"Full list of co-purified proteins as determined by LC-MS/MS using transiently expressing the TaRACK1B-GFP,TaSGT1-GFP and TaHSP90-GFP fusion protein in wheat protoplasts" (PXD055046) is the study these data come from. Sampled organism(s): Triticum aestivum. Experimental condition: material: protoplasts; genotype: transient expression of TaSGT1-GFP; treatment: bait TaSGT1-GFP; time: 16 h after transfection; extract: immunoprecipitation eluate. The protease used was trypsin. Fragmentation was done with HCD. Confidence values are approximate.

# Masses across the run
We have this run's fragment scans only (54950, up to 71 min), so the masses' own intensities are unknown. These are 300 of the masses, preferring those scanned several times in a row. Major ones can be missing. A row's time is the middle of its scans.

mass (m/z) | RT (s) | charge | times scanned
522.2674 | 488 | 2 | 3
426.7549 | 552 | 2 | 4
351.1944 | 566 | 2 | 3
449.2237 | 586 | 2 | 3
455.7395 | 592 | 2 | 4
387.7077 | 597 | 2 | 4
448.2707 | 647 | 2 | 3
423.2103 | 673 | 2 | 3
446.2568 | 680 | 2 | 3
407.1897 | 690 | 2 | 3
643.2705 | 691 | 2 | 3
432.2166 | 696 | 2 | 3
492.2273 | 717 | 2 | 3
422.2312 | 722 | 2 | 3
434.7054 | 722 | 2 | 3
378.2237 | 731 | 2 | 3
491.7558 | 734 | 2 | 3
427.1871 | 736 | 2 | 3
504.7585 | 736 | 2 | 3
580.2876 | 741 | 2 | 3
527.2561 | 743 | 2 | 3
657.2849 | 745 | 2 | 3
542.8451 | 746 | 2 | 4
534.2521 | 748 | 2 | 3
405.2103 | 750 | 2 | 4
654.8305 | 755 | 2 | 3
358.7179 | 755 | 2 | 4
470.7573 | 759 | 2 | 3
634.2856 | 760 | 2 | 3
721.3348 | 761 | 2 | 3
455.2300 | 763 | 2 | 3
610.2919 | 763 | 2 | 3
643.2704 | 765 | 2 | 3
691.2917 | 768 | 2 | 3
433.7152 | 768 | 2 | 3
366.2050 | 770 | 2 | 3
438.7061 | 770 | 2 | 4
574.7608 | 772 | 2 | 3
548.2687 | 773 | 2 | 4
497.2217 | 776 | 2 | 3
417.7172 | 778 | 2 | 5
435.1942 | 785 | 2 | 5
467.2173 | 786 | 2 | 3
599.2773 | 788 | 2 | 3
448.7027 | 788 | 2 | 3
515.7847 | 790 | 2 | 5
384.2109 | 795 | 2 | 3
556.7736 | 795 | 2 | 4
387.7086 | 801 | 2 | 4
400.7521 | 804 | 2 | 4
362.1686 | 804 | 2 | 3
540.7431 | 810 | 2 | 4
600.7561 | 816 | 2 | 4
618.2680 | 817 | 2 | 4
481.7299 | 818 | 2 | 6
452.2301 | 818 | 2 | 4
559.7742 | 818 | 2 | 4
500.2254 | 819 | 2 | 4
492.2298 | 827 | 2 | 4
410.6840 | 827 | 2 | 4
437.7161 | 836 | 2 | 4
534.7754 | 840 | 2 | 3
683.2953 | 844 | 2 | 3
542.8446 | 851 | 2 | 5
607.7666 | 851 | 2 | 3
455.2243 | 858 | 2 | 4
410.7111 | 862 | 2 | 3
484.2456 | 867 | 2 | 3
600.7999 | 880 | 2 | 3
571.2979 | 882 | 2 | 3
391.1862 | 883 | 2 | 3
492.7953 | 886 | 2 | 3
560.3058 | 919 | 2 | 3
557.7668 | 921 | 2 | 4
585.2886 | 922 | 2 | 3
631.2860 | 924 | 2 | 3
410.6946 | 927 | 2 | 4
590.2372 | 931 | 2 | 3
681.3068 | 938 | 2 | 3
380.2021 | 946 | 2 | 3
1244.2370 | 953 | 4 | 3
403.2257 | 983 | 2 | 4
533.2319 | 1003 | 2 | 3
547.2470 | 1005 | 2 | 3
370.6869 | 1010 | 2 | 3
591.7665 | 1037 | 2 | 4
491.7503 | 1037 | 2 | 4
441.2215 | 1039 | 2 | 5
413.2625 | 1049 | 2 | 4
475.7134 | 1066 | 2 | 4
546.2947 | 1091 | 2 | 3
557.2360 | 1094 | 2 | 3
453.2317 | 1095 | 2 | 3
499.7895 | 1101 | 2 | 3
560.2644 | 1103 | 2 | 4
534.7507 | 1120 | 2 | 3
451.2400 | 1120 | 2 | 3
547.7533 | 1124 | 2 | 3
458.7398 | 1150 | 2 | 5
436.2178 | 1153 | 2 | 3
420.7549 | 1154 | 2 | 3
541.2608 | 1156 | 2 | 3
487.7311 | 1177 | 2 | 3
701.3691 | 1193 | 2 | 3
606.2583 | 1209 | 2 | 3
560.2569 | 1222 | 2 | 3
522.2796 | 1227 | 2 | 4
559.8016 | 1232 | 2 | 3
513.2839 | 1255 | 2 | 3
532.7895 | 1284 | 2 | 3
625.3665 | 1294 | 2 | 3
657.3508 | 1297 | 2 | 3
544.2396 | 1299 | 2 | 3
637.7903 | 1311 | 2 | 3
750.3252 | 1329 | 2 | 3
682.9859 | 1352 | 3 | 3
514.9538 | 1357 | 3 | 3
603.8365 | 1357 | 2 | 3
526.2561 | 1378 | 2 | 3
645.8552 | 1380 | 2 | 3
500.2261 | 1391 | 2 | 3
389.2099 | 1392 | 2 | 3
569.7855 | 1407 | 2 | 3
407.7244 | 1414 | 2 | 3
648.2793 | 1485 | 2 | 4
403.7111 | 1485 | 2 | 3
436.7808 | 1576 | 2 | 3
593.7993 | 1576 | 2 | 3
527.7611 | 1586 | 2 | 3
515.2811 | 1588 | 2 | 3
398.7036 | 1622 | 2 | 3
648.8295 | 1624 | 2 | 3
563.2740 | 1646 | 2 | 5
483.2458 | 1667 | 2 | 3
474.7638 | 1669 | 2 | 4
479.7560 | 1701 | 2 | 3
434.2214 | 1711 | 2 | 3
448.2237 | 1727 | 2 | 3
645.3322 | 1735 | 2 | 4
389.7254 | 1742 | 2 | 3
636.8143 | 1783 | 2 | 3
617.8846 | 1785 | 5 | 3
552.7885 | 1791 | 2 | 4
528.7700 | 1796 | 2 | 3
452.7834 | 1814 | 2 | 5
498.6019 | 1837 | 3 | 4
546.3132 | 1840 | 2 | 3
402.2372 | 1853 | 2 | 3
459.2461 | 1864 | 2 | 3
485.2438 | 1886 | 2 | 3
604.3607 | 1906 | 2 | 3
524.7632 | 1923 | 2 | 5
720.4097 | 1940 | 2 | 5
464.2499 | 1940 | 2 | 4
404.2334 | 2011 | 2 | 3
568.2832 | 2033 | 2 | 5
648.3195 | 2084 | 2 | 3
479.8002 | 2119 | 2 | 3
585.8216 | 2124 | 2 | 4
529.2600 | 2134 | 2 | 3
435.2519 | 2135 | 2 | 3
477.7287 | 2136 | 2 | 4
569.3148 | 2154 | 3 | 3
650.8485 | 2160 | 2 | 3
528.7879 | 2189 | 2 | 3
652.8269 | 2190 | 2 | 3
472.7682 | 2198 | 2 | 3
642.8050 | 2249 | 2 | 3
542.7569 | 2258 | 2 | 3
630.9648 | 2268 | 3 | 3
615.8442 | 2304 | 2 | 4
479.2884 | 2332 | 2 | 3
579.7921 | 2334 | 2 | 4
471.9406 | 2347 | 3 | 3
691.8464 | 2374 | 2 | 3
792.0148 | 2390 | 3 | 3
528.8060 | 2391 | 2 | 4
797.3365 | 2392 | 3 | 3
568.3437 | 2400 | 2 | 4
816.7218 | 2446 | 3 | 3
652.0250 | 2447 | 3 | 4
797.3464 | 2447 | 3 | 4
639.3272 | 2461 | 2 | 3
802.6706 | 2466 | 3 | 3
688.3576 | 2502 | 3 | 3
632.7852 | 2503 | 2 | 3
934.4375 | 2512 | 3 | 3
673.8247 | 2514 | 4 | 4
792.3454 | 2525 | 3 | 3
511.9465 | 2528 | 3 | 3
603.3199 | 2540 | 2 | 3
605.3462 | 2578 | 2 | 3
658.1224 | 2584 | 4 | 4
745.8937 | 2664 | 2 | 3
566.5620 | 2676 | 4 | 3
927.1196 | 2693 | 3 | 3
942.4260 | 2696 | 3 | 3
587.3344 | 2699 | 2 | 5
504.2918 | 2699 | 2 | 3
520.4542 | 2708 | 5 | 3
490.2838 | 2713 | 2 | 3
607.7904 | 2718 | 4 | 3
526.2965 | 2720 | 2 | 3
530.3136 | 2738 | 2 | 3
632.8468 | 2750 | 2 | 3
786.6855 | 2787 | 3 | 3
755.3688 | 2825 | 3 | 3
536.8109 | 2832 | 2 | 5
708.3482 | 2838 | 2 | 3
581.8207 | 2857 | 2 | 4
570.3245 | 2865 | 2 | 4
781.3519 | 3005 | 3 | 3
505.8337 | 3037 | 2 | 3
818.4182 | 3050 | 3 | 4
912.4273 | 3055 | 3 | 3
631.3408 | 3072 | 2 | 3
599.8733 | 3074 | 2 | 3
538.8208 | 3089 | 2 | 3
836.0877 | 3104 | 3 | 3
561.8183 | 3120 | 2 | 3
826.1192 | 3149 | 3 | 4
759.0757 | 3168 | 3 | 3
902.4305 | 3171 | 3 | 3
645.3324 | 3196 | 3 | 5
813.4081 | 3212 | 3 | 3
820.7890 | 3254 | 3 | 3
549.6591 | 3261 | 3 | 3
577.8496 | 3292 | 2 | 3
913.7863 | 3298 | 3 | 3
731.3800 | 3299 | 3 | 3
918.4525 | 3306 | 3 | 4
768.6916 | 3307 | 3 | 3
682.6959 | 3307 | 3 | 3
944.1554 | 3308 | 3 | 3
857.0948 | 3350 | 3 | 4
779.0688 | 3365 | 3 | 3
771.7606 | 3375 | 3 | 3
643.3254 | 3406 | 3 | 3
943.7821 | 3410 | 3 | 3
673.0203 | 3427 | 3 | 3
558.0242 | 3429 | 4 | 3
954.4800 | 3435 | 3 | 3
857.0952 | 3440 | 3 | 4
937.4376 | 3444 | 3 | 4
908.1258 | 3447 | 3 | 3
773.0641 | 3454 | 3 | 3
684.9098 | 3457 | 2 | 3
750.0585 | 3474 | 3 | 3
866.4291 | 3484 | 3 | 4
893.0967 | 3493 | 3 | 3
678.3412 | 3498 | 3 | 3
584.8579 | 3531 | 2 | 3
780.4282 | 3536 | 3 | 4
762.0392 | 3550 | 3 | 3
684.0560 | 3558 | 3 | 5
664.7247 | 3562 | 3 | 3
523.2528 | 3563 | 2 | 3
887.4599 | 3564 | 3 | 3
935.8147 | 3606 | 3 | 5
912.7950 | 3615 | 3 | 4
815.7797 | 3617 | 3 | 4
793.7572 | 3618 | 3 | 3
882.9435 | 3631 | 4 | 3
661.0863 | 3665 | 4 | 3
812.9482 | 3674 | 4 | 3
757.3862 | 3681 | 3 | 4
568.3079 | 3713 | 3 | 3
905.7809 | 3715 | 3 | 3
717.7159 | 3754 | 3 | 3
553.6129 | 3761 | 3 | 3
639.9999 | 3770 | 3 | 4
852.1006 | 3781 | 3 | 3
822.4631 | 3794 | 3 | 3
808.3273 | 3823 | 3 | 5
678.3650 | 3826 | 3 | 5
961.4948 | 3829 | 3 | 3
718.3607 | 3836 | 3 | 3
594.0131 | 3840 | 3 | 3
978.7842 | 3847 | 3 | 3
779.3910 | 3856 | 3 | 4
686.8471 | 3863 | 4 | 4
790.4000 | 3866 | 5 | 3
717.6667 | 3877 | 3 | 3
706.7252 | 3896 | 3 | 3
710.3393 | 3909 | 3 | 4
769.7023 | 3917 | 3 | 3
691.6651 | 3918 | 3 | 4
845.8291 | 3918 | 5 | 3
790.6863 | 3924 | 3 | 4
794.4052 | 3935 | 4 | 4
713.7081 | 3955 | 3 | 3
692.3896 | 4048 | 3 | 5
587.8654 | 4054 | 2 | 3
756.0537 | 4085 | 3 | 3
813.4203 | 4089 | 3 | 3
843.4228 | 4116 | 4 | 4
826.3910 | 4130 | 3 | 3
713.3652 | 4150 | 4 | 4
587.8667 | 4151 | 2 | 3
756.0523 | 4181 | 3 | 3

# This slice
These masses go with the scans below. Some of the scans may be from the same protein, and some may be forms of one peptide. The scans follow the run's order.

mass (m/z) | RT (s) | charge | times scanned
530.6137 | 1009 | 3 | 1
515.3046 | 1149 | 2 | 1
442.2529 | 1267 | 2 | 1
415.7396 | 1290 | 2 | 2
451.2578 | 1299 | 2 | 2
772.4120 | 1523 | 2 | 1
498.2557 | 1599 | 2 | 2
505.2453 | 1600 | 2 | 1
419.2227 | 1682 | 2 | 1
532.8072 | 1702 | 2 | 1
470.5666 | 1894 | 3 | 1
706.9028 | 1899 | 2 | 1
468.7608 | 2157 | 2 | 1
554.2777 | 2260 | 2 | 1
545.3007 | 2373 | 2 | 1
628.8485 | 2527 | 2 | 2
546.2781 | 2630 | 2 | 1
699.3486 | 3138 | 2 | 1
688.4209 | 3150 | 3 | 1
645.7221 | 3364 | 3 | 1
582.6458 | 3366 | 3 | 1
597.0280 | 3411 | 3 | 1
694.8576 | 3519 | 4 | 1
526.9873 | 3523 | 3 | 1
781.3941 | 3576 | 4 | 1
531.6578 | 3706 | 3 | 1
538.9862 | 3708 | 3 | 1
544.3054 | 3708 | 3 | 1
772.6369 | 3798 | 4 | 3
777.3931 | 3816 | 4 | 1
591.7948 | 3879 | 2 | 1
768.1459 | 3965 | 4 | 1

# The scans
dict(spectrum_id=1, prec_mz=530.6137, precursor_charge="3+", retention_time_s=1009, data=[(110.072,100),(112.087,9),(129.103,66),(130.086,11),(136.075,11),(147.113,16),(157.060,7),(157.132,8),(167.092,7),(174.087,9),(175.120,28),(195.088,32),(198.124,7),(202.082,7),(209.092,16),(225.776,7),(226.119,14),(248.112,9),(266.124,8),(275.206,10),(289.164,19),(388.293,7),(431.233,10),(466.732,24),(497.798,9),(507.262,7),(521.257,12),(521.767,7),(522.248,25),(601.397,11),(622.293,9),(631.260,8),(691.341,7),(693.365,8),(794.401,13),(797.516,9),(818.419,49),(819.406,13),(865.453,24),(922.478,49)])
Peptide: not identified

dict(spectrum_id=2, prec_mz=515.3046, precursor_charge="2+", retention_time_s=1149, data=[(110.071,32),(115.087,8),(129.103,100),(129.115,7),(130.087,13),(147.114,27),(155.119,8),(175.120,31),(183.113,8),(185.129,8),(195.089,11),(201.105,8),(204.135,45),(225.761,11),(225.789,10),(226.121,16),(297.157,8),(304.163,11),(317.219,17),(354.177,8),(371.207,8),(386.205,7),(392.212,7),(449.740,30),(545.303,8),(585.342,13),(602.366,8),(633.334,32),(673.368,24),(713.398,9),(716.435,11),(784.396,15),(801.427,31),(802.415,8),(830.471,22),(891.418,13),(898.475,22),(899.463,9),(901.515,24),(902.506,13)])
Peptide: KANSLAQLGK, probability 99%
Source protein: Fructose-bisphosphate aldolase (FBA6, A0A9R1GUC0)
Peak annotations: 129.103 (y1-H2O), 130.087 (y1-NH3), 147.114 (y1), 183.113 (b2-NH3), 204.135 (y2), 297.157 (b3-NH3), 317.219 (y3), 386.205 (internal ANSL), 585.342 (b6), 713.398 (b7), 716.435 (y7), 830.471 (y8), 901.515 (y9)

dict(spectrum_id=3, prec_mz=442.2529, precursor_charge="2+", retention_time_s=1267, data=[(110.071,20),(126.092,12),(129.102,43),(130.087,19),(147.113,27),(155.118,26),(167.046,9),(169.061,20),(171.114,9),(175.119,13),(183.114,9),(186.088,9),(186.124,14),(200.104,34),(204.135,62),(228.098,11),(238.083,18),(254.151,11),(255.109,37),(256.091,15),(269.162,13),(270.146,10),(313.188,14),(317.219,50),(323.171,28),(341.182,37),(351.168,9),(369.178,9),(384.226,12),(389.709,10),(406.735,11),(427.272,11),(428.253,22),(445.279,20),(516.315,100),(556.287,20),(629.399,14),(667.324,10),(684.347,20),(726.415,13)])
Compared with scan 2, the neutral mass is about 146.10 Da lighter. The peaks in common include that scan's y1, y2 and y3.
Peptide: ANS[Dehydrated]LAQLGK, probability 90%
Source protein: Fructose-bisphosphate aldolase (FBA6, A0A9R1GUC0)
Peak annotations: 129.102 (y1-H2O), 130.087 (y1-NH3), 147.113 (y1), 155.118 (internal S[Dehydrated]L-CO), 169.061 (b2-NH3), 171.114 (internal LG), 183.114 (internal S[Dehydrated]L), 186.088 (b2), 186.124 (y2-H2O), 200.104 (internal AQ), 204.135 (y2), 238.083 (b3-NH3), 254.151 (internal S[Dehydrated]LA), 255.109 (b3), 313.188 (internal LAQ), 317.219 (y3), 351.168 (b4-NH3), 406.735 (y8^2+), 428.253 (y4-NH3), 445.279 (y4), 516.315 (y5), 629.399 (y6)

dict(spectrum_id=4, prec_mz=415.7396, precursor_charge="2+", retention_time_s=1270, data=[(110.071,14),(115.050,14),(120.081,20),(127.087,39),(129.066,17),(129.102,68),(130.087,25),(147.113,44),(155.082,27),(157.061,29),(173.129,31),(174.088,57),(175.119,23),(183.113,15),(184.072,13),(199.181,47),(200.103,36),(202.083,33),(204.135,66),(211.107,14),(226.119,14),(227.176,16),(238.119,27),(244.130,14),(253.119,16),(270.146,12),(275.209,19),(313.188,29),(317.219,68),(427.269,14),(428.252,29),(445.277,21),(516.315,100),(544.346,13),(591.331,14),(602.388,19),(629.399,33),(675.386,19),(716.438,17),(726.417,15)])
Against scan 2, this peptide measures about 199.13 Da lighter. The peaks in common include that scan's y1, y2, y3 and y7.
Peptide: NSLAQLGK, probability 99%
Source protein: Fructose-bisphosphate aldolase (FBA6, A0A9R1GUC0)
Peak annotations: 129.102 (y1-H2O), 130.087 (y1-NH3), 147.113 (y1), 174.088 (a2), 184.072 (b2-H2O), 200.103 (internal AQ), 202.083 (b2), 204.135 (y2), 313.188 (internal LAQ), 317.219 (y3), 427.269 (y4-H2O), 428.252 (y4-NH3), 445.277 (y4), 516.315 (y5), 629.399 (y6), 716.438 (y7)

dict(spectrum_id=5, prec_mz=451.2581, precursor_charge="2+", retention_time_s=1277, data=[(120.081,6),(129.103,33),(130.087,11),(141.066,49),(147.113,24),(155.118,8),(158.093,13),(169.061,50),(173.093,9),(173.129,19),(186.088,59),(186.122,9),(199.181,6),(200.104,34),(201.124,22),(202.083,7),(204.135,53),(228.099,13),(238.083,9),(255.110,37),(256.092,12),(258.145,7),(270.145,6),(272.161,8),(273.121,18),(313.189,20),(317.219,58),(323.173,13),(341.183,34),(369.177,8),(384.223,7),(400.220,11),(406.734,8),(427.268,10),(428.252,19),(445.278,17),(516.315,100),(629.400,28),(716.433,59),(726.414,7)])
Compared with scan 3, this peptide measures about 18.01 Da heavier. Recurring here: scan 3's b2, y1, y2, y3, y4, y5 and y6. Moved by the same mass: that scan's b3 to 273.121.
Peptide: ANSLAQLGK, probability 99%
Source protein: Fructose-bisphosphate aldolase (FBA6, A0A9R1GUC0)
Peak annotations: 129.103 (y1-H2O), 130.087 (y1-NH3), 147.113 (y1), 158.093 (a2), 169.061 (b2-NH3), 173.129 (internal SL-CO), 186.088 (b2), 200.104 (internal AQ), 201.124 (internal SL), 202.083 (internal NS), 204.135 (y2), 255.110 (b3-H2O), 256.092 (b3-NH3), 272.161 (internal SLA), 273.121 (b3), 313.189 (internal LAQ), 317.219 (y3), 369.177 (b4-NH3), 400.220 (internal SLAQ), 406.734 (y8-H2O^2+), 427.268 (y4-H2O), 428.252 (y4-NH3), 445.278 (y4), 516.315 (y5), 629.400 (y6), 716.433 (y7)

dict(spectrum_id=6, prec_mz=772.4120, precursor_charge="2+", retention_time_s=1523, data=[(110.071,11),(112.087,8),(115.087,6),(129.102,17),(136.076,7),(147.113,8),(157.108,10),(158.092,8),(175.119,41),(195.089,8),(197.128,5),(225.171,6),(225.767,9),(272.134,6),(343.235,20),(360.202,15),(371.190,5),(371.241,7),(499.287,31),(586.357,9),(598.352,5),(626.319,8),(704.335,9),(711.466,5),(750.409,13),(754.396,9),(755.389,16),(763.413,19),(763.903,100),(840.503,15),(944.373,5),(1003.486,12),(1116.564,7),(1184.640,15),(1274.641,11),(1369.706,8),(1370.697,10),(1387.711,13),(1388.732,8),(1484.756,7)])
Peptide: RLASIGLENTEANR, probability 99%
Source protein: Fructose-bisphosphate aldolase (FBA6, A0A9R1GUC0)
Peak annotations: 112.087 (Imm-R-NH3), 157.108 (y1-H2O), 158.092 (y1-NH3), 175.119 (y1), 272.134 (y2-NH3), 360.202 (y3), 704.335 (y6), 711.466 (b7), 763.413 (parent-H2O^2+), 763.903 (parent-NH3^2+), 840.503 (b8), 1003.486 (y9), 1116.564 (y10), 1184.640 (b11), 1274.641 (y12), 1369.706 (b13), 1370.697 (y13-NH3), 1387.711 (y13)

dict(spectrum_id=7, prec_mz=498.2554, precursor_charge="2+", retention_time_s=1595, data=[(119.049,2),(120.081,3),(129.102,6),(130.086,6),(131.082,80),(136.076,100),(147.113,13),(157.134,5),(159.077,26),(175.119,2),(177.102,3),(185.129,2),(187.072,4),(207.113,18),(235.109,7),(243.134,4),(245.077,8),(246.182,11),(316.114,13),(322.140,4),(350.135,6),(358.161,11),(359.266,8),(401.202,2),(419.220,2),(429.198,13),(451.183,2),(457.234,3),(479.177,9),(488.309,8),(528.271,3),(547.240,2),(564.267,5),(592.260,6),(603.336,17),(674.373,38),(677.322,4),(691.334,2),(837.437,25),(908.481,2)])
Peptide: SAYADELVK, probability 99%
Source protein: Fructose-bisphosphate aldolase (FBA6, A0A9R1GUC0)
Peak annotations: 129.102 (y1-H2O), 130.086 (y1-NH3), 131.082 (a2), 136.076 (Imm-Y), 147.113 (y1), 159.077 (b2), 187.072 (internal AD), 207.113 (internal AY-CO), 235.109 (internal AY), 243.134 (internal EL), 245.077 (internal DE), 246.182 (y2), 316.114 (internal ADE), 322.140 (b3), 350.135 (internal YAD), 358.161 (internal DEL), 359.266 (y3), 419.220 (y7^2+), 429.198 (internal ADEL), 457.234 (internal DELV), 479.177 (internal YADE), 488.309 (y4), 603.336 (y5), 674.373 (y6), 837.437 (y7), 908.481 (y8)

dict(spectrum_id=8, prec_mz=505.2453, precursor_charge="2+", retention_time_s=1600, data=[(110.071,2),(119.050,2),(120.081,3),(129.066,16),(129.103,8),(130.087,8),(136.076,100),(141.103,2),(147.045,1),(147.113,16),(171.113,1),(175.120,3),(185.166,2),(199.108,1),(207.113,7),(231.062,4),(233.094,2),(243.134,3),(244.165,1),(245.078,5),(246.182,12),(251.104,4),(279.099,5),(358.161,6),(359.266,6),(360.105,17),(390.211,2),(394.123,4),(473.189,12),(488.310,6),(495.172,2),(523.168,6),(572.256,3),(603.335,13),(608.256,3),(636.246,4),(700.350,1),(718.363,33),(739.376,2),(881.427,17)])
Peptide: GAYDDELVK, probability 99%
Source protein: a variant or close relative of Fructose-bisphosphate aldolase (FBA6, A0A9R1GUC0)
Peak annotations: 129.066 (b2), 129.103 (y1-H2O), 130.087 (y1-NH3), 136.076 (Imm-Y), 147.113 (y1), 231.062 (internal DD), 243.134 (internal EL), 245.078 (internal DE), 246.182 (y2), 251.104 (internal YD-CO), 279.099 (internal YD), 358.161 (internal DEL), 359.266 (y3), 360.105 (internal DDE), 394.123 (internal YDD), 473.189 (internal DDEL), 488.310 (y4), 523.168 (internal YDDE), 603.335 (y5), 700.350 (y6-H2O), 718.363 (y6), 881.427 (y7)

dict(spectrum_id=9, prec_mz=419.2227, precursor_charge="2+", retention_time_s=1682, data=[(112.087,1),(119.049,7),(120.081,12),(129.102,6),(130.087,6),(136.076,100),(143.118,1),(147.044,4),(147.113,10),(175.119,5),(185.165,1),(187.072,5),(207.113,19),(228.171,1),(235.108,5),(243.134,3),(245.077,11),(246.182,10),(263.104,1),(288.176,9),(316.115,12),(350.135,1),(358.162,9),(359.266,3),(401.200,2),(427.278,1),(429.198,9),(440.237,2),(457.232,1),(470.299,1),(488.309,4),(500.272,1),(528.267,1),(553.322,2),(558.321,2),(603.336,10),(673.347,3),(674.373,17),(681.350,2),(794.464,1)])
Against scan 7, the neutral mass is about 158.07 Da lighter. The peaks in common include scan 7's y1, y2, y3, y4, y5 and y6.
Peptide: YADELVK, probability 80%; YADEIVK, probability 15%
Mass alone cannot separate the I and L versions.
Source protein: Fructose-bisphosphate aldolase (FBA6, A0A9R1GUC0)
Peak annotations under the best match: 129.102 (y1-H2O), 130.087 (y1-NH3), 136.076 (Imm-Y), 147.113 (y1), 187.072 (internal AD), 207.113 (a2), 228.171 (y2-H2O), 235.108 (b2), 243.134 (internal EL), 245.077 (internal DE), 246.182 (y2), 316.115 (internal ADE), 350.135 (b3), 358.162 (internal DEL), 359.266 (y3), 429.198 (internal ADEL), 457.232 (internal DELV), 470.299 (y4-H2O), 488.309 (y4), 603.336 (y5), 674.373 (y6)

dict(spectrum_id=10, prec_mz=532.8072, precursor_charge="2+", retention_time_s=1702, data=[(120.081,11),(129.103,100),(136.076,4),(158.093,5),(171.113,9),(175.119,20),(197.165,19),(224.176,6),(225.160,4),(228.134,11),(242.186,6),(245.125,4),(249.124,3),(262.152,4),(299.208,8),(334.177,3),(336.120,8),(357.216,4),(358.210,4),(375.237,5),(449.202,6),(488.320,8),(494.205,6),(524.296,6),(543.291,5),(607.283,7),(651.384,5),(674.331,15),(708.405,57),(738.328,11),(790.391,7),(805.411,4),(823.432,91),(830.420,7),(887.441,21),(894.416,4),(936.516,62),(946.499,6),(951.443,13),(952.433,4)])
Peptide: KLDGYLLSR, probability 99%
Source protein: Translation elongation factor EF1B beta/delta subunit guanine nucleotide exchange domain-containing protein (CAMPLR22A2D_LOCUS1597, A0A9R1EQT1)
Peak annotations: 136.076 (Imm-Y), 158.093 (y1-NH3), 175.119 (y1), 224.176 (b2-H2O), 225.160 (b2-NH3), 242.186 (b2), 245.125 (y2-NH3), 262.152 (y2), 334.177 (internal GYL), 336.120 (internal DGY), 357.216 (b3), 358.210 (y3-NH3), 375.237 (y3), 449.202 (internal LDGY), 488.320 (y4), 524.296 (parent-NH3^2+), 651.384 (y5), 708.405 (y6), 823.432 (y7), 936.516 (y8)

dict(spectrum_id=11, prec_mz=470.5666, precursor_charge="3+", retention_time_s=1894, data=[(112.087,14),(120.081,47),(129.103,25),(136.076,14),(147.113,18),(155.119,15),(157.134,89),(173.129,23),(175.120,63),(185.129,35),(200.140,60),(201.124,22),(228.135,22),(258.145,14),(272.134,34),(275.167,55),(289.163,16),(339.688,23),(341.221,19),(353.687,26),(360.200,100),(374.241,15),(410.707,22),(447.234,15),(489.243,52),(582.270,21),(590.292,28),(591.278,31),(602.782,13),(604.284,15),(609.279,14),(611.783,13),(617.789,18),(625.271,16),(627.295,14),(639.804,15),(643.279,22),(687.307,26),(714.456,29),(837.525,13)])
Peptide: LASIGLENTEANR and a sodium ion in place of a proton (+21.982 Da), position not fixed by the fragments, probability 90%
Source protein: Fructose-bisphosphate aldolase (FBA6, A0A9R1GUC0)
Peak annotations: 112.087 (Imm-R-NH3), 157.134 (a2), 173.129 (internal SI-CO), 175.120 (y1), 185.129 (b2), 201.124 (internal SI), 258.145 (internal SIG), 272.134 (y2-NH3), 289.163 (y2), 360.200 (y3), 489.243 (y4), 590.292 (y5), 604.284 (y11-H2O^2+), 639.804 (y12-H2O^2+), 687.307 (y6-NH3)

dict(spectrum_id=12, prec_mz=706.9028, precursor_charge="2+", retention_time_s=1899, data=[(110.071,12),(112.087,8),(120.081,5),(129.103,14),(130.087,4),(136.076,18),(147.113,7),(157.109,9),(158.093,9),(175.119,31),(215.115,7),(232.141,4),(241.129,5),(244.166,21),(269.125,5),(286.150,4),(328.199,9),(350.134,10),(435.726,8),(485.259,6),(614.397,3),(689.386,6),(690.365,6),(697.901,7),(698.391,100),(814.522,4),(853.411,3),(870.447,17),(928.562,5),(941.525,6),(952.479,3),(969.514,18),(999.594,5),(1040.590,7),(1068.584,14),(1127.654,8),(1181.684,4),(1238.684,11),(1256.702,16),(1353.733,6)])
Peptide: REQANSLAVVLGR, probability 99%
Source protein: Myb-like domain-containing protein (LOC123113705, A0A3B6LV43)
Peak annotations: 112.087 (Imm-R-NH3), 157.109 (y1-H2O), 158.093 (y1-NH3), 175.119 (y1), 215.115 (y2-NH3), 232.141 (y2), 269.125 (b2-NH3), 286.150 (b2), 328.199 (y3-NH3), 435.726 (b8^2+), 485.259 (b9^2+), 614.397 (y6), 697.901 (parent-H2O^2+), 698.391 (parent-NH3^2+), 814.522 (y8), 853.411 (b8-NH3), 870.447 (b8), 928.562 (y9), 941.525 (a9), 952.479 (b9-NH3), 969.514 (b9), 999.594 (y10), 1040.590 (a10), 1068.584 (b10), 1127.654 (y11), 1181.684 (b11), 1238.684 (b12), 1256.702 (y12)

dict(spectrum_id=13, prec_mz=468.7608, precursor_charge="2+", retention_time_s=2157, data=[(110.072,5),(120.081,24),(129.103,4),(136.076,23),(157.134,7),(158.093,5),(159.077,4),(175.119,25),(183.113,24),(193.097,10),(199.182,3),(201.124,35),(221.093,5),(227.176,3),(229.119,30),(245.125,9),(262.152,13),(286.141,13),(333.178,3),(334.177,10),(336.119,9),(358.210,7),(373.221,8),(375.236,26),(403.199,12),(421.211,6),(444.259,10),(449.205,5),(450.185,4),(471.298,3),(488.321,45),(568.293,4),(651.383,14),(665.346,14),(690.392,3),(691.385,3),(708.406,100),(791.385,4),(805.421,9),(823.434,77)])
Compared with scan 10, the neutral mass is about 128.09 Da lighter. Shared peaks include scan 10's y1, y2, y3, y4, y5, y6 and y7. Moved by the same mass: scan 10's b3 to 229.119 (b2 here).
Peptide: LDGYLLSR, probability 99%
Source protein: Translation elongation factor EF1B beta/delta subunit guanine nucleotide exchange domain-containing protein (CAMPLR22A2D_LOCUS1597, A0A9R1EQT1)
Peak annotations: 136.076 (Imm-Y), 158.093 (y1-NH3), 175.119 (y1), 193.097 (internal GY-CO), 199.182 (internal LL-CO), 201.124 (a2), 221.093 (internal GY), 227.176 (internal LL), 229.119 (b2), 245.125 (y2-NH3), 262.152 (y2), 286.141 (b3), 334.177 (internal GYL), 336.119 (internal DGY), 358.210 (y3-NH3), 375.236 (y3), 421.211 (a4), 449.205 (b4), 471.298 (y4-NH3), 488.321 (y4), 651.383 (y5), 690.392 (y6-H2O), 691.385 (y6-NH3), 708.406 (y6), 805.421 (y7-H2O), 823.434 (y7)

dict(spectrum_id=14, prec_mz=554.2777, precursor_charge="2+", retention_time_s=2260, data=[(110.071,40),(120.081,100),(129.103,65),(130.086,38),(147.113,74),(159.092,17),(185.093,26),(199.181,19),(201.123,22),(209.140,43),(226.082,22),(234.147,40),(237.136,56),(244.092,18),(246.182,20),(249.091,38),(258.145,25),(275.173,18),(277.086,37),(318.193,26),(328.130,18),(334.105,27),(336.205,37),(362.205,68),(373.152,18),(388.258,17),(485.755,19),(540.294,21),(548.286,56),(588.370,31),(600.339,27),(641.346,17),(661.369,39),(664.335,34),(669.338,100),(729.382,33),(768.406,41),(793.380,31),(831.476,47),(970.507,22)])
Peptide: M[Oxidation]EGLLWGASK, probability 99%
Source protein: Translation elongation factor EF1B beta/delta subunit guanine nucleotide exchange domain-containing protein (CAMPLR22A2D_LOCUS1597, A0A9R1EQT1)
Peak annotations: 129.103 (y1-H2O), 130.086 (y1-NH3), 147.113 (y1), 159.092 (Imm-W), 234.147 (y2), 249.091 (a2), 277.086 (b2), 334.105 (b3), 362.205 (y4), 548.286 (y5), 661.369 (y6), 831.476 (y8)
Likely also present: HVVFGEVVEGM[Oxidation]DVVK/3 at m/z 553.95, with 237.136 (b2), 246.182 (y2), 336.205 (b3), 540.294 (b5), 664.335 (y6), 669.338 (b6), 768.406 (b7), 793.380 (y7)

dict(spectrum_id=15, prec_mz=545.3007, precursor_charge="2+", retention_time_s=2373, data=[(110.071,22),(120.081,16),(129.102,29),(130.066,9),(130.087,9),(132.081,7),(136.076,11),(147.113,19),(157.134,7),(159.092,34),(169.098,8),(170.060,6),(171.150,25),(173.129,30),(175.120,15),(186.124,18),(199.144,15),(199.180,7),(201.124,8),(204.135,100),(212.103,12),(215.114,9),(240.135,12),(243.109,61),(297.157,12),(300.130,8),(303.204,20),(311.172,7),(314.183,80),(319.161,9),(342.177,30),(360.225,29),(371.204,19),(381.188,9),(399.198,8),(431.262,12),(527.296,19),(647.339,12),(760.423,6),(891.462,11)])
Peptide: VVMLGLDSAGK, probability 90%
Source protein: ADP-ribosylation factor (A0A3B6NJF4)
Peak annotations: 129.102 (y1-H2O), 130.087 (y1-NH3), 147.113 (y1), 171.150 (a2), 186.124 (y2-H2O), 199.144 (b2), 204.135 (y2), 647.339 (y7), 760.423 (y8), 891.462 (y9)

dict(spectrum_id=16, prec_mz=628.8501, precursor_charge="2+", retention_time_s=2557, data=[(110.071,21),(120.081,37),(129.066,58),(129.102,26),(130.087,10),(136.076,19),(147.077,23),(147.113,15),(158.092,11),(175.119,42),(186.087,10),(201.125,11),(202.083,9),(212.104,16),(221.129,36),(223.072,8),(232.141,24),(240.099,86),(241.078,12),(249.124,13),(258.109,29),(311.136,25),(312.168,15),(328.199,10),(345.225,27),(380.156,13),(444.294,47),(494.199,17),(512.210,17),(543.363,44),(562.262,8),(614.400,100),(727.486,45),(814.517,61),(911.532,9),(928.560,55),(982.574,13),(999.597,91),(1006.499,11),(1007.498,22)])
Relative to scan 12, the neutral mass is about 156.11 Da lighter. The peaks in common include scan 12's y1, y2, y6, y8, y9 and y10.
Peptide: EQANSLAVVLGR, probability 99%
Source protein: Myb-like domain-containing protein (LOC123113705, A0A3B6LV43)
Peak annotations: 158.092 (y1-NH3), 175.119 (y1), 186.087 (internal AN), 201.125 (internal SL), 202.083 (internal NS), 232.141 (y2), 240.099 (b2-H2O), 258.109 (b2), 311.136 (b3-H2O), 328.199 (y3-NH3), 345.225 (y3), 444.294 (y4), 512.210 (b5-H2O), 543.363 (y5), 614.400 (y6), 727.486 (y7), 814.517 (y8), 911.532 (y9-NH3), 928.560 (y9), 982.574 (y10-NH3), 999.597 (y10)

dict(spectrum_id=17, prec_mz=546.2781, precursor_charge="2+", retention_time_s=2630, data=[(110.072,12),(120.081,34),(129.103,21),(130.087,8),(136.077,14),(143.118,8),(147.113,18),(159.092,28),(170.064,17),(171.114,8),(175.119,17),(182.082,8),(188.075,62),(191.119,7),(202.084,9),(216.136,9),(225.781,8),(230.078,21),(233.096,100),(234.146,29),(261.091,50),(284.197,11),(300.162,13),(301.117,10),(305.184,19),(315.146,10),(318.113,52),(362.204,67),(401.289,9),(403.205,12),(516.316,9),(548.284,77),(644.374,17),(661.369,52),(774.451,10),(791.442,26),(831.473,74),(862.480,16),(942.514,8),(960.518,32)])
Relative to scan 14, this peptide measures about 16.00 Da lighter. Shared peaks include that scan's y1, y2, y4, y5, y6 and y8. Shifted by that mass: scan 14's b2 to 261.091, b3 to 318.113.
Peptide: MEGLLWGASK, probability 99%
Source protein: Translation elongation factor EF1B beta/delta subunit guanine nucleotide exchange domain-containing protein (CAMPLR22A2D_LOCUS1597, A0A9R1EQT1)
Peak annotations: 129.103 (y1-H2O), 130.087 (y1-NH3), 143.118 (internal GL-CO), 147.113 (y1), 159.092 (Imm-W), 171.114 (internal GL), 216.136 (y2-H2O), 233.096 (a2), 234.146 (y2), 261.091 (b2), 284.197 (internal GLL), 305.184 (y3), 315.146 (internal WGA), 318.113 (b3), 362.204 (y4), 548.284 (y5), 661.369 (y6), 774.451 (y7), 831.473 (y8), 942.514 (y9-H2O), 960.518 (y9)

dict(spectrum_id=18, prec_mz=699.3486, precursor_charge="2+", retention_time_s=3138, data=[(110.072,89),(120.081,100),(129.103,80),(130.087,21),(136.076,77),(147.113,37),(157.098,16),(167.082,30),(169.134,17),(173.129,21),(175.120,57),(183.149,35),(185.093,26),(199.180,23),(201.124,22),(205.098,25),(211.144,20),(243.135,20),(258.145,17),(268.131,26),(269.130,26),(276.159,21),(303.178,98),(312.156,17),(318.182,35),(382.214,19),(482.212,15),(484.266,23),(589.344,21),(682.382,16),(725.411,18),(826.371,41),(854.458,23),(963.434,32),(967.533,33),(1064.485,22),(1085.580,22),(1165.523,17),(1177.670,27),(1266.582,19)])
Peptide: unidentified

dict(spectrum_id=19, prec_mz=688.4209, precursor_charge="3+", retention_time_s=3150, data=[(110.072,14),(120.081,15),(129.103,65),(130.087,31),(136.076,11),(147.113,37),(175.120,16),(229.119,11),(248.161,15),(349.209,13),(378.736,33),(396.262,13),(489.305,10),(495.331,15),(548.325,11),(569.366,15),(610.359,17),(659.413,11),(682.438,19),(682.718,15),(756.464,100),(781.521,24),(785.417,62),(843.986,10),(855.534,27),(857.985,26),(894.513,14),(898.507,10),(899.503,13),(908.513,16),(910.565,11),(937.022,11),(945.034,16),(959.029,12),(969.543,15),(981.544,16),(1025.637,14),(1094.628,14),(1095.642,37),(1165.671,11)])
Peptide: KIVDILVEQGIVPGIKVDK, probability 99%
Source protein: Fructose-bisphosphate aldolase (FBA6, A0A9R1GUC0)
Peak annotations: 129.103 (y1-H2O), 130.087 (y1-NH3), 147.113 (y1), 229.119 (internal DI), 378.736 (y7^2+), 396.262 (internal PGIK), 489.305 (y4), 495.331 (internal PGIKV), 548.325 (b10^2+), 569.366 (b5), 610.359 (internal PGIKVD), 659.413 (y6), 756.464 (y7), 781.521 (b7), 855.534 (y8), 910.565 (b8), 1025.637 (y10), 1095.642 (b10)

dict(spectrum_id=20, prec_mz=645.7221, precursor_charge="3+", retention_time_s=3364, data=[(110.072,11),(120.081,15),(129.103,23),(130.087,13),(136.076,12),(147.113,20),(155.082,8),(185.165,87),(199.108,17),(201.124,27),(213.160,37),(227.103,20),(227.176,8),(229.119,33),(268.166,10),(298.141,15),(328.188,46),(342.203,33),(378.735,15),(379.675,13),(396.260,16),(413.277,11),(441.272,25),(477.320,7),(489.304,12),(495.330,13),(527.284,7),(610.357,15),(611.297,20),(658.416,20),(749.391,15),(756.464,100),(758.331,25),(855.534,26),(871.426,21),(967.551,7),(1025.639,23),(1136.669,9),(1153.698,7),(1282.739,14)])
Against scan 19, the neutral mass is about 128.10 Da lighter. Shared peaks include that scan's y1, y4, y7, y7^2+, y8 and y10. Shifted by that mass: scan 19's b5 to 441.272 (b4 here), b10 to 967.551 (b9 here).
Peptide: IVDILVEQGIVPGIKVDK, probability 99%
Source protein: Fructose-bisphosphate aldolase (FBA6, A0A9R1GUC0)
Peak annotations: 129.103 (y1-H2O), 130.087 (y1-NH3), 147.113 (y1), 155.082 (internal PG), 185.165 (a2), 201.124 (internal DI-CO), 213.160 (b2), 227.176 (internal IL), 229.119 (internal DI), 268.166 (internal PGI), 328.188 (b3), 342.203 (internal DIL), 378.735 (y7^2+), 396.260 (internal PGIK), 413.277 (a4), 441.272 (b4), 489.304 (y4), 495.330 (internal PGIKV), 610.357 (internal PGIKVD), 756.464 (y7), 855.534 (y8), 967.551 (b9), 1025.639 (y10), 1136.669 (y11-NH3), 1153.698 (y11), 1282.739 (y12)

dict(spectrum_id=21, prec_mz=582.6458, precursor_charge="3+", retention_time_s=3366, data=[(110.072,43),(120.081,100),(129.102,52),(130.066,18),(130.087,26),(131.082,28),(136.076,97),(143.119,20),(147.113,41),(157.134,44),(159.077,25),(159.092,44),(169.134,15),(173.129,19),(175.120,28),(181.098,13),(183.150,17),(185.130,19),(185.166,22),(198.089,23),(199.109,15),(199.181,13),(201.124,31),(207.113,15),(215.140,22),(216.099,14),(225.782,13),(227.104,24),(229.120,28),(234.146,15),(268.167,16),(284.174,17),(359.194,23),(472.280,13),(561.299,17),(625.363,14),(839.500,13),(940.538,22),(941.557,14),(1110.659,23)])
Peptide: ASGAYWGLTTLDLLHK, probability 99%
Source protein: Geranylgeranyl transferase type-2 subunit beta (LOC123151282, A0A3B6RHX6)
Peak annotations: 110.072 (Imm-H), 129.102 (y1-H2O), 130.087 (y1-NH3), 131.082 (a2), 136.076 (Imm-Y), 147.113 (y1), 159.077 (b2), 159.092 (Imm-W), 198.089 (b3-H2O), 201.124 (internal LD-CO), 215.140 (internal LT), 216.099 (b3), 229.120 (internal LD), 284.174 (y2), 625.363 (y5), 839.500 (y7), 940.538 (y8), 1110.659 (y10)

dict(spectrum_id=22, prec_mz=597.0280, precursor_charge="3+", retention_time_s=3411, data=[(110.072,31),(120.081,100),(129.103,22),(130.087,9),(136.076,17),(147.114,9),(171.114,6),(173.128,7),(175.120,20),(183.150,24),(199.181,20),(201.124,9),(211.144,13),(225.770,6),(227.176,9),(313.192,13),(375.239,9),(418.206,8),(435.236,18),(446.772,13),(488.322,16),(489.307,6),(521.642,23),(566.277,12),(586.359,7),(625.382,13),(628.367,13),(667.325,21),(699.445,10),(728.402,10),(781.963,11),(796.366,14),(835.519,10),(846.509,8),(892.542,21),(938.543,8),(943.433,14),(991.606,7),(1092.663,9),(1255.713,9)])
Peptide: LLPPIYTVGPLHLTVR, probability 99%
Source protein: Glycosyltransferase (CFC21_055251, A0A9R1GGB4)
Peak annotations: 110.072 (Imm-H), 136.076 (Imm-Y), 175.120 (y1), 199.181 (a2), 227.176 (b2), 313.192 (y5^2+), 375.239 (y3), 446.772 (y8^2+), 488.322 (y4), 521.642 (y14^3+), 625.382 (y5), 628.367 (y11^2+), 781.963 (y14^2+), 835.519 (y7), 892.542 (y8), 991.606 (y9), 1092.663 (y10), 1255.713 (y11)
Likely also present: KISAVSIFFETMPYR/3 at m/z 596.98, with 435.236 (y3), 566.277 (y4), 586.359 (b6), 667.325 (y5), 699.445 (b7), 796.366 (y6), 846.509 (b8)

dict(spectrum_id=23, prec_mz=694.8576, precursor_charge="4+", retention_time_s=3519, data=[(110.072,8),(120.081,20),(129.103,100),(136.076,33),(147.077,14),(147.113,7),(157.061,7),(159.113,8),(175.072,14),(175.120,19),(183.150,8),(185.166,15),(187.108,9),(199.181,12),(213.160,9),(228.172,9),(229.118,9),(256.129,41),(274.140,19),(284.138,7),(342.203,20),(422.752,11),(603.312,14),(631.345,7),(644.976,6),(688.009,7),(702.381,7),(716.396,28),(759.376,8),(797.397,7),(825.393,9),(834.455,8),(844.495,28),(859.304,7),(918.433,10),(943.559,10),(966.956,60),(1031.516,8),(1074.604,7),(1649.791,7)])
Peptide: SSVLLDVKPWDDETDMVKLEEAVR at M+2, probability 90%
Source protein: Translation elongation factor EF1B beta/delta subunit guanine nucleotide exchange domain-containing protein (CAMPLR22A2D_LOCUS1597, A0A9R1EQT1)
Peak annotations: 147.077 (a2), 157.061 (b2-H2O), 159.113 (internal SV-CO), 175.072 (b2), 175.120 (y1), 185.166 (internal VL-CO), 187.108 (internal SV), 213.160 (internal VL), 228.172 (internal VK), 229.118 (internal LD), 256.129 (b3-H2O), 274.140 (b3), 284.138 (internal PW), 342.203 (internal LLD), 422.752 (y7^2+), 603.312 (y5), 644.976 (y16^3+), 716.396 (y6), 825.393 (y14^2+), 844.495 (y7), 918.433 (y15^2+), 943.559 (y8), 966.956 (y16^2+), 1074.604 (y9), 1649.791 (y14)

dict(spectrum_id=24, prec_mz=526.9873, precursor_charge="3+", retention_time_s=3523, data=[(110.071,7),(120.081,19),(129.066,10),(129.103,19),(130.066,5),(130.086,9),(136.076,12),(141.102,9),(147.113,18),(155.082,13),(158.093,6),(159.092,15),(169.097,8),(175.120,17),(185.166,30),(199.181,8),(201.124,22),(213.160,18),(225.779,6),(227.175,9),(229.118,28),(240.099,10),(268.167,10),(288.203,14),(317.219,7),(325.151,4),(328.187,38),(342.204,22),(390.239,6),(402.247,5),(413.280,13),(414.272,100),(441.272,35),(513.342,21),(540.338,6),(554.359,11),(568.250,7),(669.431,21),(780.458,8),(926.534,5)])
Peptide: IVDILVEQGVVPGIK, probability 99%
Source protein: a variant or close relative of Fructose-bisphosphate aldolase (FBA6, A0A9R1GUC0)
Peak annotations: 129.103 (y1-H2O), 130.086 (y1-NH3), 147.113 (y1), 155.082 (internal PG), 185.166 (a2), 199.181 (internal IL-CO), 201.124 (internal DI-CO), 213.160 (b2), 227.175 (internal IL), 229.118 (internal DI), 268.167 (internal PGI), 317.219 (y3), 328.187 (b3), 342.204 (internal DIL), 413.280 (a4), 414.272 (y4), 441.272 (b4), 513.342 (y5), 554.359 (b5), 669.431 (y7), 780.458 (y8-NH3), 926.534 (y9)

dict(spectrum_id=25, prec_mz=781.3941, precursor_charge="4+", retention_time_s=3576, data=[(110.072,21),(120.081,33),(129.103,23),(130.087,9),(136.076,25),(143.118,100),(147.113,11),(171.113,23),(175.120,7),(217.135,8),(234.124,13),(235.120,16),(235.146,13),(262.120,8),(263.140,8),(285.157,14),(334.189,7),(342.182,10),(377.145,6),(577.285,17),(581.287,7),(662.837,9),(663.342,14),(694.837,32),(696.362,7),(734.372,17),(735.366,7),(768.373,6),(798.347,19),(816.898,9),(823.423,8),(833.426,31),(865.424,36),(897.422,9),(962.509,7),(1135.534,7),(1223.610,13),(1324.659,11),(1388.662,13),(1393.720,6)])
Peptide: GINFDLPHVISEAPPFPGVTHVGGDM[Oxidation]FQK, probability 90%
Source protein: Tricetin 3',4',5'-O-trimethyltransferase (OMT2, Q38J50)
Peak annotations: 110.072 (Imm-H), 120.081 (Imm-F), 129.103 (y1-H2O), 130.087 (y1-NH3), 143.118 (a2), 147.113 (y1), 171.113 (b2), 234.124 (internal NF-CO), 235.120 (internal PH), 262.120 (internal NF), 285.157 (b3), 334.189 (internal PHV), 342.182 (internal PPF), 377.145 (internal NFD), 577.285 (y16^3+), 662.837 (y13-CH4SO^2+), 663.342 (y13-CH4SO^2+ isotope), 694.837 (y13^2+), 768.373 (y14^2+), 798.347 (y7), 816.898 (y15^2+), 833.426 (y16-CH4SO^2+), 865.424 (y16^2+), 897.422 (y8), 1135.534 (y10), 1223.610 (y23-NH3^2+), 1324.659 (y13-CH4SO), 1388.662 (y13), 1393.720 (b13)

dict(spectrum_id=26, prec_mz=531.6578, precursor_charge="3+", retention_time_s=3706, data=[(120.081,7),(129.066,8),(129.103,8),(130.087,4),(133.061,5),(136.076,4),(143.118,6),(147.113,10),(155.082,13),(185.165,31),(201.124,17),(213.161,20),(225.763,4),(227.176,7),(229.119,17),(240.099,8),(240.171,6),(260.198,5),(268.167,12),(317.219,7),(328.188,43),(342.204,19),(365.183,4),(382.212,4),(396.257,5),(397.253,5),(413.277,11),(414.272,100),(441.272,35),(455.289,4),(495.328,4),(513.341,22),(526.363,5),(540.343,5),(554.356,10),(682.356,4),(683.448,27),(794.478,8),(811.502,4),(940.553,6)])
Against scan 20, this peptide measures about 342.19 Da lighter. Shared peaks include scan 20's b2, b3, b4 and y1. Shifted by that mass: that scan's y7 to 414.272 (y4 here), y8 to 513.341 (y5 here), y10 to 683.448 (y7 here), y11 to 811.502 (y8 here), y12 to 940.553 (y9 here).
Peptide: IVDILVEQGIVPGIK, probability 99%
Source protein: Fructose-bisphosphate aldolase (FBA6, A0A9R1GUC0)
Peak annotations: 129.103 (y1-H2O), 130.087 (y1-NH3), 147.113 (y1), 155.082 (internal PG), 185.165 (a2), 201.124 (internal DI-CO), 213.161 (b2), 227.176 (internal IL), 229.119 (internal DI), 260.198 (y2), 268.167 (internal PGI), 317.219 (y3), 328.188 (b3), 342.204 (internal DIL), 413.277 (a4), 414.272 (y4), 441.272 (b4), 455.289 (internal ILVE), 513.341 (y5), 526.363 (a5), 554.356 (b5), 683.448 (y7), 794.478 (y8-NH3), 811.502 (y8), 940.553 (y9)

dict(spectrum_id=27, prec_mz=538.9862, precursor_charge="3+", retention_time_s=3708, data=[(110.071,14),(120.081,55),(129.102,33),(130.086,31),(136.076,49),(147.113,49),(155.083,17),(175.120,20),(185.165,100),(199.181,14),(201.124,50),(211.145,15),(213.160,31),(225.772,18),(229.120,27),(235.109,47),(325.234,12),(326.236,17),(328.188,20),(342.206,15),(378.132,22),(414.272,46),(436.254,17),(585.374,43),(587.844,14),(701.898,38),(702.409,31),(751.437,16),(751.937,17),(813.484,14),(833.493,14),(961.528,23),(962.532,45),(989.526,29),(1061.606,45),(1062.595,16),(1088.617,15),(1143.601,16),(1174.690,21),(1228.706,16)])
Relative to scan 26, this peptide measures about 21.99 Da heavier. The peaks in common include scan 26's b2, b3, y1 and y4. Moved by the same mass: that scan's y9 to 962.532.
Peptide: IVDILVEQGIVPGIK, carrying a sodium ion in place of a proton (+21.982 Da) at an undetermined site, probability 90%
Source protein: Fructose-bisphosphate aldolase (FBA6, A0A9R1GUC0)
Peak annotations: 129.102 (y1-H2O), 130.086 (y1-NH3), 147.113 (y1), 155.083 (internal PG), 185.165 (a2), 201.124 (internal DI-CO), 213.160 (b2), 229.120 (internal DI), 328.188 (b3), 342.206 (internal DIL), 414.272 (y4), 587.844 (y11^2+), 701.898 (y13^2+), 751.437 (y14^2+), 751.937 (y14^2+ isotope), 962.532 (y9), 989.526 (b9), 1061.606 (y10), 1174.690 (y11)

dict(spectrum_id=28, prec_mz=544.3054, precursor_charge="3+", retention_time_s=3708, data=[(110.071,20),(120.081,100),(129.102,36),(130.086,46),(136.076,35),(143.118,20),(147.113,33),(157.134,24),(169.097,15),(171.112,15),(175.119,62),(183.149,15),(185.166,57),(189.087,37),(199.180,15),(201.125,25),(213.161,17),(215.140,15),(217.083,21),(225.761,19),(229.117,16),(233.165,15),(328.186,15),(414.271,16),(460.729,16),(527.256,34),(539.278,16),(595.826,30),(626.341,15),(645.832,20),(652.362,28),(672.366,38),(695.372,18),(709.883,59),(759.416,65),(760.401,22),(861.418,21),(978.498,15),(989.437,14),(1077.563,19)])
Compared with scan 26, the neutral mass is about 37.94 Da heavier. Shared peaks include that scan's b2, b3, y1 and y4. Shifted by that mass: that scan's y9 to 978.498.
Peptide: IVDILVEQGIVPGIK plus a calcium ion in place of two protons (+37.947 Da), site not determined, probability 90%
Source protein: Fructose-bisphosphate aldolase (FBA6, A0A9R1GUC0)
Peak annotations: 129.102 (y1-H2O), 130.086 (y1-NH3), 147.113 (y1), 185.166 (a2), 213.161 (b2), 328.186 (b3), 414.271 (y4), 595.826 (y11^2+), 709.883 (y13^2+), 759.416 (y14^2+), 978.498 (y9), 1077.563 (y10)

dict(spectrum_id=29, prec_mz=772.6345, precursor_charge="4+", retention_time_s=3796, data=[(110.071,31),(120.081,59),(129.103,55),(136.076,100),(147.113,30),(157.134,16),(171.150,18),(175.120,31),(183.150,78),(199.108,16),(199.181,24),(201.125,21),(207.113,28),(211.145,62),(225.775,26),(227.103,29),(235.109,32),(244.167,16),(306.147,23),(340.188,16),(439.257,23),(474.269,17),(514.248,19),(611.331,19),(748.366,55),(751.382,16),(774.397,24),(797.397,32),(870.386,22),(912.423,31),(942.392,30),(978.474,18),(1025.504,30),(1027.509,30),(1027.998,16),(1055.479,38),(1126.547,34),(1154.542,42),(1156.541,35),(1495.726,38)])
Peptide: YAAISQDNGLVPIVEPEIMLDGEHGIER with a sodium ion in place of a proton (+21.982 Da); the site is not settled, probability 40%
Source protein: Fructose-bisphosphate aldolase (FBA6, A0A9R1GUC0), if the peptide is right
Peak annotations: 110.071 (Imm-H), 136.076 (Imm-Y), 175.120 (y1), 183.150 (internal PI-CO), 199.108 (internal EP-CO), 201.125 (internal IS), 207.113 (a2), 211.145 (internal PI), 227.103 (internal EP), 235.109 (b2), 306.147 (b3), 340.188 (internal PEI), 439.257 (internal PIVE), 474.269 (y4), 611.331 (y5), 748.366 (y13^2+), 797.397 (y7), 912.423 (y8), 942.392 (b9), 1025.504 (y9), 1055.479 (b10), 1126.547 (a11), 1154.542 (b11), 1156.541 (y10), 1495.726 (y13)

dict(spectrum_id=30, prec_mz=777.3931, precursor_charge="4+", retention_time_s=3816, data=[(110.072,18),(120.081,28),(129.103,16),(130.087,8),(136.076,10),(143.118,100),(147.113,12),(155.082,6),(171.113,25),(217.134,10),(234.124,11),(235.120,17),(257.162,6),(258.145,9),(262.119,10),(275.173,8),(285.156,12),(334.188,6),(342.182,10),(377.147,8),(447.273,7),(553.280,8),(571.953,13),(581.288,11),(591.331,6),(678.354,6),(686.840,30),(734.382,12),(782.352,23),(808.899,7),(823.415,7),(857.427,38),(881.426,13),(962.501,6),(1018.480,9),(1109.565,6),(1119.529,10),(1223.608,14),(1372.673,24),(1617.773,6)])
Compared with scan 25, this peptide measures about 16.00 Da lighter. Shared peaks include scan 25's b2, b3 and y1. Moved by the same mass, divided by the ion's charge: scan 25's y7 to 782.352, y8 to 881.426, y10 to 1119.529, y13 to 1372.673, y13^2+ to 686.840.
Peptide: GINFDLPHVISEAPPFPGVTHVGGDMFQK, probability 90%
Source protein: Tricetin 3',4',5'-O-trimethyltransferase (OMT2, Q38J50)
Peak annotations: 110.072 (Imm-H), 120.081 (Imm-F), 129.103 (y1-H2O), 130.087 (y1-NH3), 143.118 (a2), 147.113 (y1), 155.082 (internal PG), 171.113 (b2), 234.124 (internal NF-CO), 235.120 (internal PH), 257.162 (a3), 258.145 (y2-NH3), 262.119 (internal NF), 275.173 (y2), 285.156 (b3), 334.188 (internal PHV), 342.182 (internal PPF), 377.147 (internal NFD), 447.273 (internal LPHV), 553.280 (y4), 571.953 (y16^3+), 591.331 (internal PGVTHV), 686.840 (y13^2+), 782.352 (y7), 808.899 (y15^2+), 857.427 (y16^2+), 881.426 (y8), 1018.480 (y9), 1119.529 (y10), 1372.673 (y13)

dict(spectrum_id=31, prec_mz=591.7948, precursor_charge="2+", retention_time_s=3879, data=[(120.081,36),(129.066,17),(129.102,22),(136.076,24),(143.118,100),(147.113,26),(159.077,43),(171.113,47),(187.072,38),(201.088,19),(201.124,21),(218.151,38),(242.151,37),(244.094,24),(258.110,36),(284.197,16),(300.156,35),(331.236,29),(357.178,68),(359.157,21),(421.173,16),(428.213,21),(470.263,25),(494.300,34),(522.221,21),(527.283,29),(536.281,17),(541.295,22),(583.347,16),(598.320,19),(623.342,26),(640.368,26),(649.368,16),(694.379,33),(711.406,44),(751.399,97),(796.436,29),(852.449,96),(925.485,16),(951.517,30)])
Peptide: DAAEFLDVFR, probability 99%
Source protein: tRNA (guanine(37)-N1)-methyltransferase (LOC123069304, A0A9R1FGS1)
Peak annotations: 120.081 (Imm-F), 159.077 (a2), 187.072 (b2), 258.110 (b3), 536.281 (y4), 649.368 (y5), 796.436 (y6), 925.485 (y7)
Likely also present: AVLQDIAIVTGAEYLAK/3 at m/z 592.34, with 147.113 (y1), 171.113 (b2), 218.151 (y2), 284.197 (b3), 331.236 (y3), 494.300 (y4), 527.283 (b5), 623.342 (y5), 640.368 (b6), 694.379 (y6), 711.406 (b7), 751.399 (y7), 852.449 (y8), 951.517 (y9)

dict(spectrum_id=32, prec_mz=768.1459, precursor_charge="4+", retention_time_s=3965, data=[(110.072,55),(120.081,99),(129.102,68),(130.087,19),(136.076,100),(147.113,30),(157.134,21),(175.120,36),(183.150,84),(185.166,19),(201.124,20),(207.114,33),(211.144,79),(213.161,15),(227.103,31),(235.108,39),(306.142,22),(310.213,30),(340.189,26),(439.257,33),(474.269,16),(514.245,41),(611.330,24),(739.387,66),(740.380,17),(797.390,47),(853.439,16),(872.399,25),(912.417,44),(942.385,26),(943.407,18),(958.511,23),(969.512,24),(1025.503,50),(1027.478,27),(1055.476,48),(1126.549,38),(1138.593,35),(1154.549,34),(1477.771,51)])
Peptide: YAAISQDNGLVPIVEPEILLDGEHGIER with a sodium ion in place of a proton (+21.982 Da) (unlocalised), probability 90%
Source protein: a variant or close relative of Fructose-bisphosphate aldolase (FBA6, A0A9R1GUC0)
Peak annotations: 110.072 (Imm-H), 136.076 (Imm-Y), 175.120 (y1), 183.150 (internal PI-CO), 185.166 (internal LV-CO), 201.124 (internal IS), 207.114 (a2), 211.144 (internal PI), 213.161 (internal LV), 227.103 (internal EP), 235.108 (b2), 306.142 (b3), 310.213 (internal LVP), 340.189 (internal PEI), 439.257 (internal PIVE), 474.269 (y4), 611.330 (y5), 739.387 (y13^2+), 740.380 (y6), 797.390 (y7), 853.439 (y15^2+), 912.417 (y8), 942.385 (b9), 958.511 (y17^2+), 969.512 (y27^3+), 1025.503 (y9), 1027.478 (a10), 1055.476 (b10), 1126.549 (a11), 1138.593 (y10), 1154.549 (b11), 1477.771 (y13)

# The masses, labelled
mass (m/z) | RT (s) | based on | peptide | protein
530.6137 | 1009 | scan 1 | not assigned | -
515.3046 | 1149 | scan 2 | KANSLAQLGK | FBA6
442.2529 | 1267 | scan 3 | ANS[Dehydrated]LAQLGK | FBA6
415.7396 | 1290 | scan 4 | NSLAQLGK | FBA6
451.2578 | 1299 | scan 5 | ANSLAQLGK | FBA6
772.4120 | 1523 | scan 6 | RLASIGLENTEANR | FBA6
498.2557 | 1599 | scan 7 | SAYADELVK | FBA6
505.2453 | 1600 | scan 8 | GAYDDELVK | a variant or close relative of FBA6
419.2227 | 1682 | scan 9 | YADELVK (I or L uncertain) | FBA6
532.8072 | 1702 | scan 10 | KLDGYLLSR | Translation elongation factor EF1B beta/delta subunit guanine nucleotide exchange domain-containing protein (A0A9R1EQT1)
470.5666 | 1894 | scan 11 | LASIGLENTEANR + a sodium ion in place of a proton (+21.982 Da) (site open) | FBA6
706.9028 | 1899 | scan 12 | REQANSLAVVLGR | Myb-like domain-containing protein (A0A3B6LV43)
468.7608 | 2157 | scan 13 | LDGYLLSR | Translation elongation factor EF1B beta/delta subunit guanine nucleotide exchange domain-containing protein (A0A9R1EQT1)
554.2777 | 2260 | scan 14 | M[Oxidation]EGLLWGASK | Translation elongation factor EF1B beta/delta subunit guanine nucleotide exchange domain-containing protein (A0A9R1EQT1)
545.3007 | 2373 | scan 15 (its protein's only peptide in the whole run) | VVMLGLDSAGK | ADP-ribosylation factor (A0A3B6NJF4) (rests on one peptide)
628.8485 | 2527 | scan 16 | EQANSLAVVLGR | Myb-like domain-containing protein (A0A3B6LV43)
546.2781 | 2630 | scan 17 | MEGLLWGASK | Translation elongation factor EF1B beta/delta subunit guanine nucleotide exchange domain-containing protein (A0A9R1EQT1)
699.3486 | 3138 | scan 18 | not assigned | -
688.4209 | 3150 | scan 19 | KIVDILVEQGIVPGIKVDK | FBA6
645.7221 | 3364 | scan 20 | IVDILVEQGIVPGIKVDK | FBA6
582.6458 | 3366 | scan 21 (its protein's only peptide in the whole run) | ASGAYWGLTTLDLLHK | Geranylgeranyl transferase type-2 subunit beta (A0A3B6RHX6) (rests on one peptide)
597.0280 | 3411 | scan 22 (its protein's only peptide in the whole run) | LLPPIYTVGPLHLTVR | Glycosyltransferase (A0A9R1GGB4) (rests on one peptide)
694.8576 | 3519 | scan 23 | SSVLLDVKPWDDETDMVKLEEAVR at M+2 | Translation elongation factor EF1B beta/delta subunit guanine nucleotide exchange domain-containing protein (A0A9R1EQT1)
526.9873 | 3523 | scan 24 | IVDILVEQGVVPGIK | a variant or close relative of FBA6
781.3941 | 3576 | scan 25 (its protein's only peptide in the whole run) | GINFDLPHVISEAPPFPGVTHVGGDM[Oxidation]FQK | OMT2 (rests on one peptide)
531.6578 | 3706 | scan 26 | IVDILVEQGIVPGIK | FBA6
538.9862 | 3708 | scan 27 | IVDILVEQGIVPGIK with a sodium ion in place of a proton (+21.982 Da); the site is not settled | FBA6
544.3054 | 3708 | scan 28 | IVDILVEQGIVPGIK, carrying a calcium ion in place of two protons (+37.947 Da) at an undetermined site | FBA6
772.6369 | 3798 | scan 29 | YAAISQDNGLVPIVEPEIMLDGEHGIER and a sodium ion in place of a proton (+21.982 Da), position not fixed by the fragments (only a guess) | FBA6, if the peptide is right
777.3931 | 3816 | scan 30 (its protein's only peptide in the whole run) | GINFDLPHVISEAPPFPGVTHVGGDMFQK | OMT2 (rests on one peptide)
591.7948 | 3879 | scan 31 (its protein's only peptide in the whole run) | DAAEFLDVFR | tRNA (guanine(37)-N1)-methyltransferase (A0A9R1FGS1) (rests on one peptide)
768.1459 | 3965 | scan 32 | YAAISQDNGLVPIVEPEILLDGEHGIER plus a sodium ion in place of a proton (+21.982 Da), site not determined | a variant or close relative of FBA6

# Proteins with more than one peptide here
- Scans 2, 3, 4, 5, 6, 7, 8, 9, 11, 19, 20, 24, 26, 27, 28 and 32: 13 peptides of Fructose-bisphosphate aldolase (FBA6, A0A9R1GUC0) or of its close relatives. Scan 29 may belong here too.
- Scans 10, 13, 14, 17 and 23: 4 peptides of Translation elongation factor EF1B beta/delta subunit guanine nucleotide exchange domain-containing protein (CAMPLR22A2D_LOCUS1597, A0A9R1EQT1). These scans cover residues 15-23, 138-161 and 165-174 of its 226 residues.
- Scans 12 and 16: 2 peptides of Myb-like domain-containing protein (LOC123113705, A0A3B6LV43). These scans cover residues 340-352 of its 364 residues.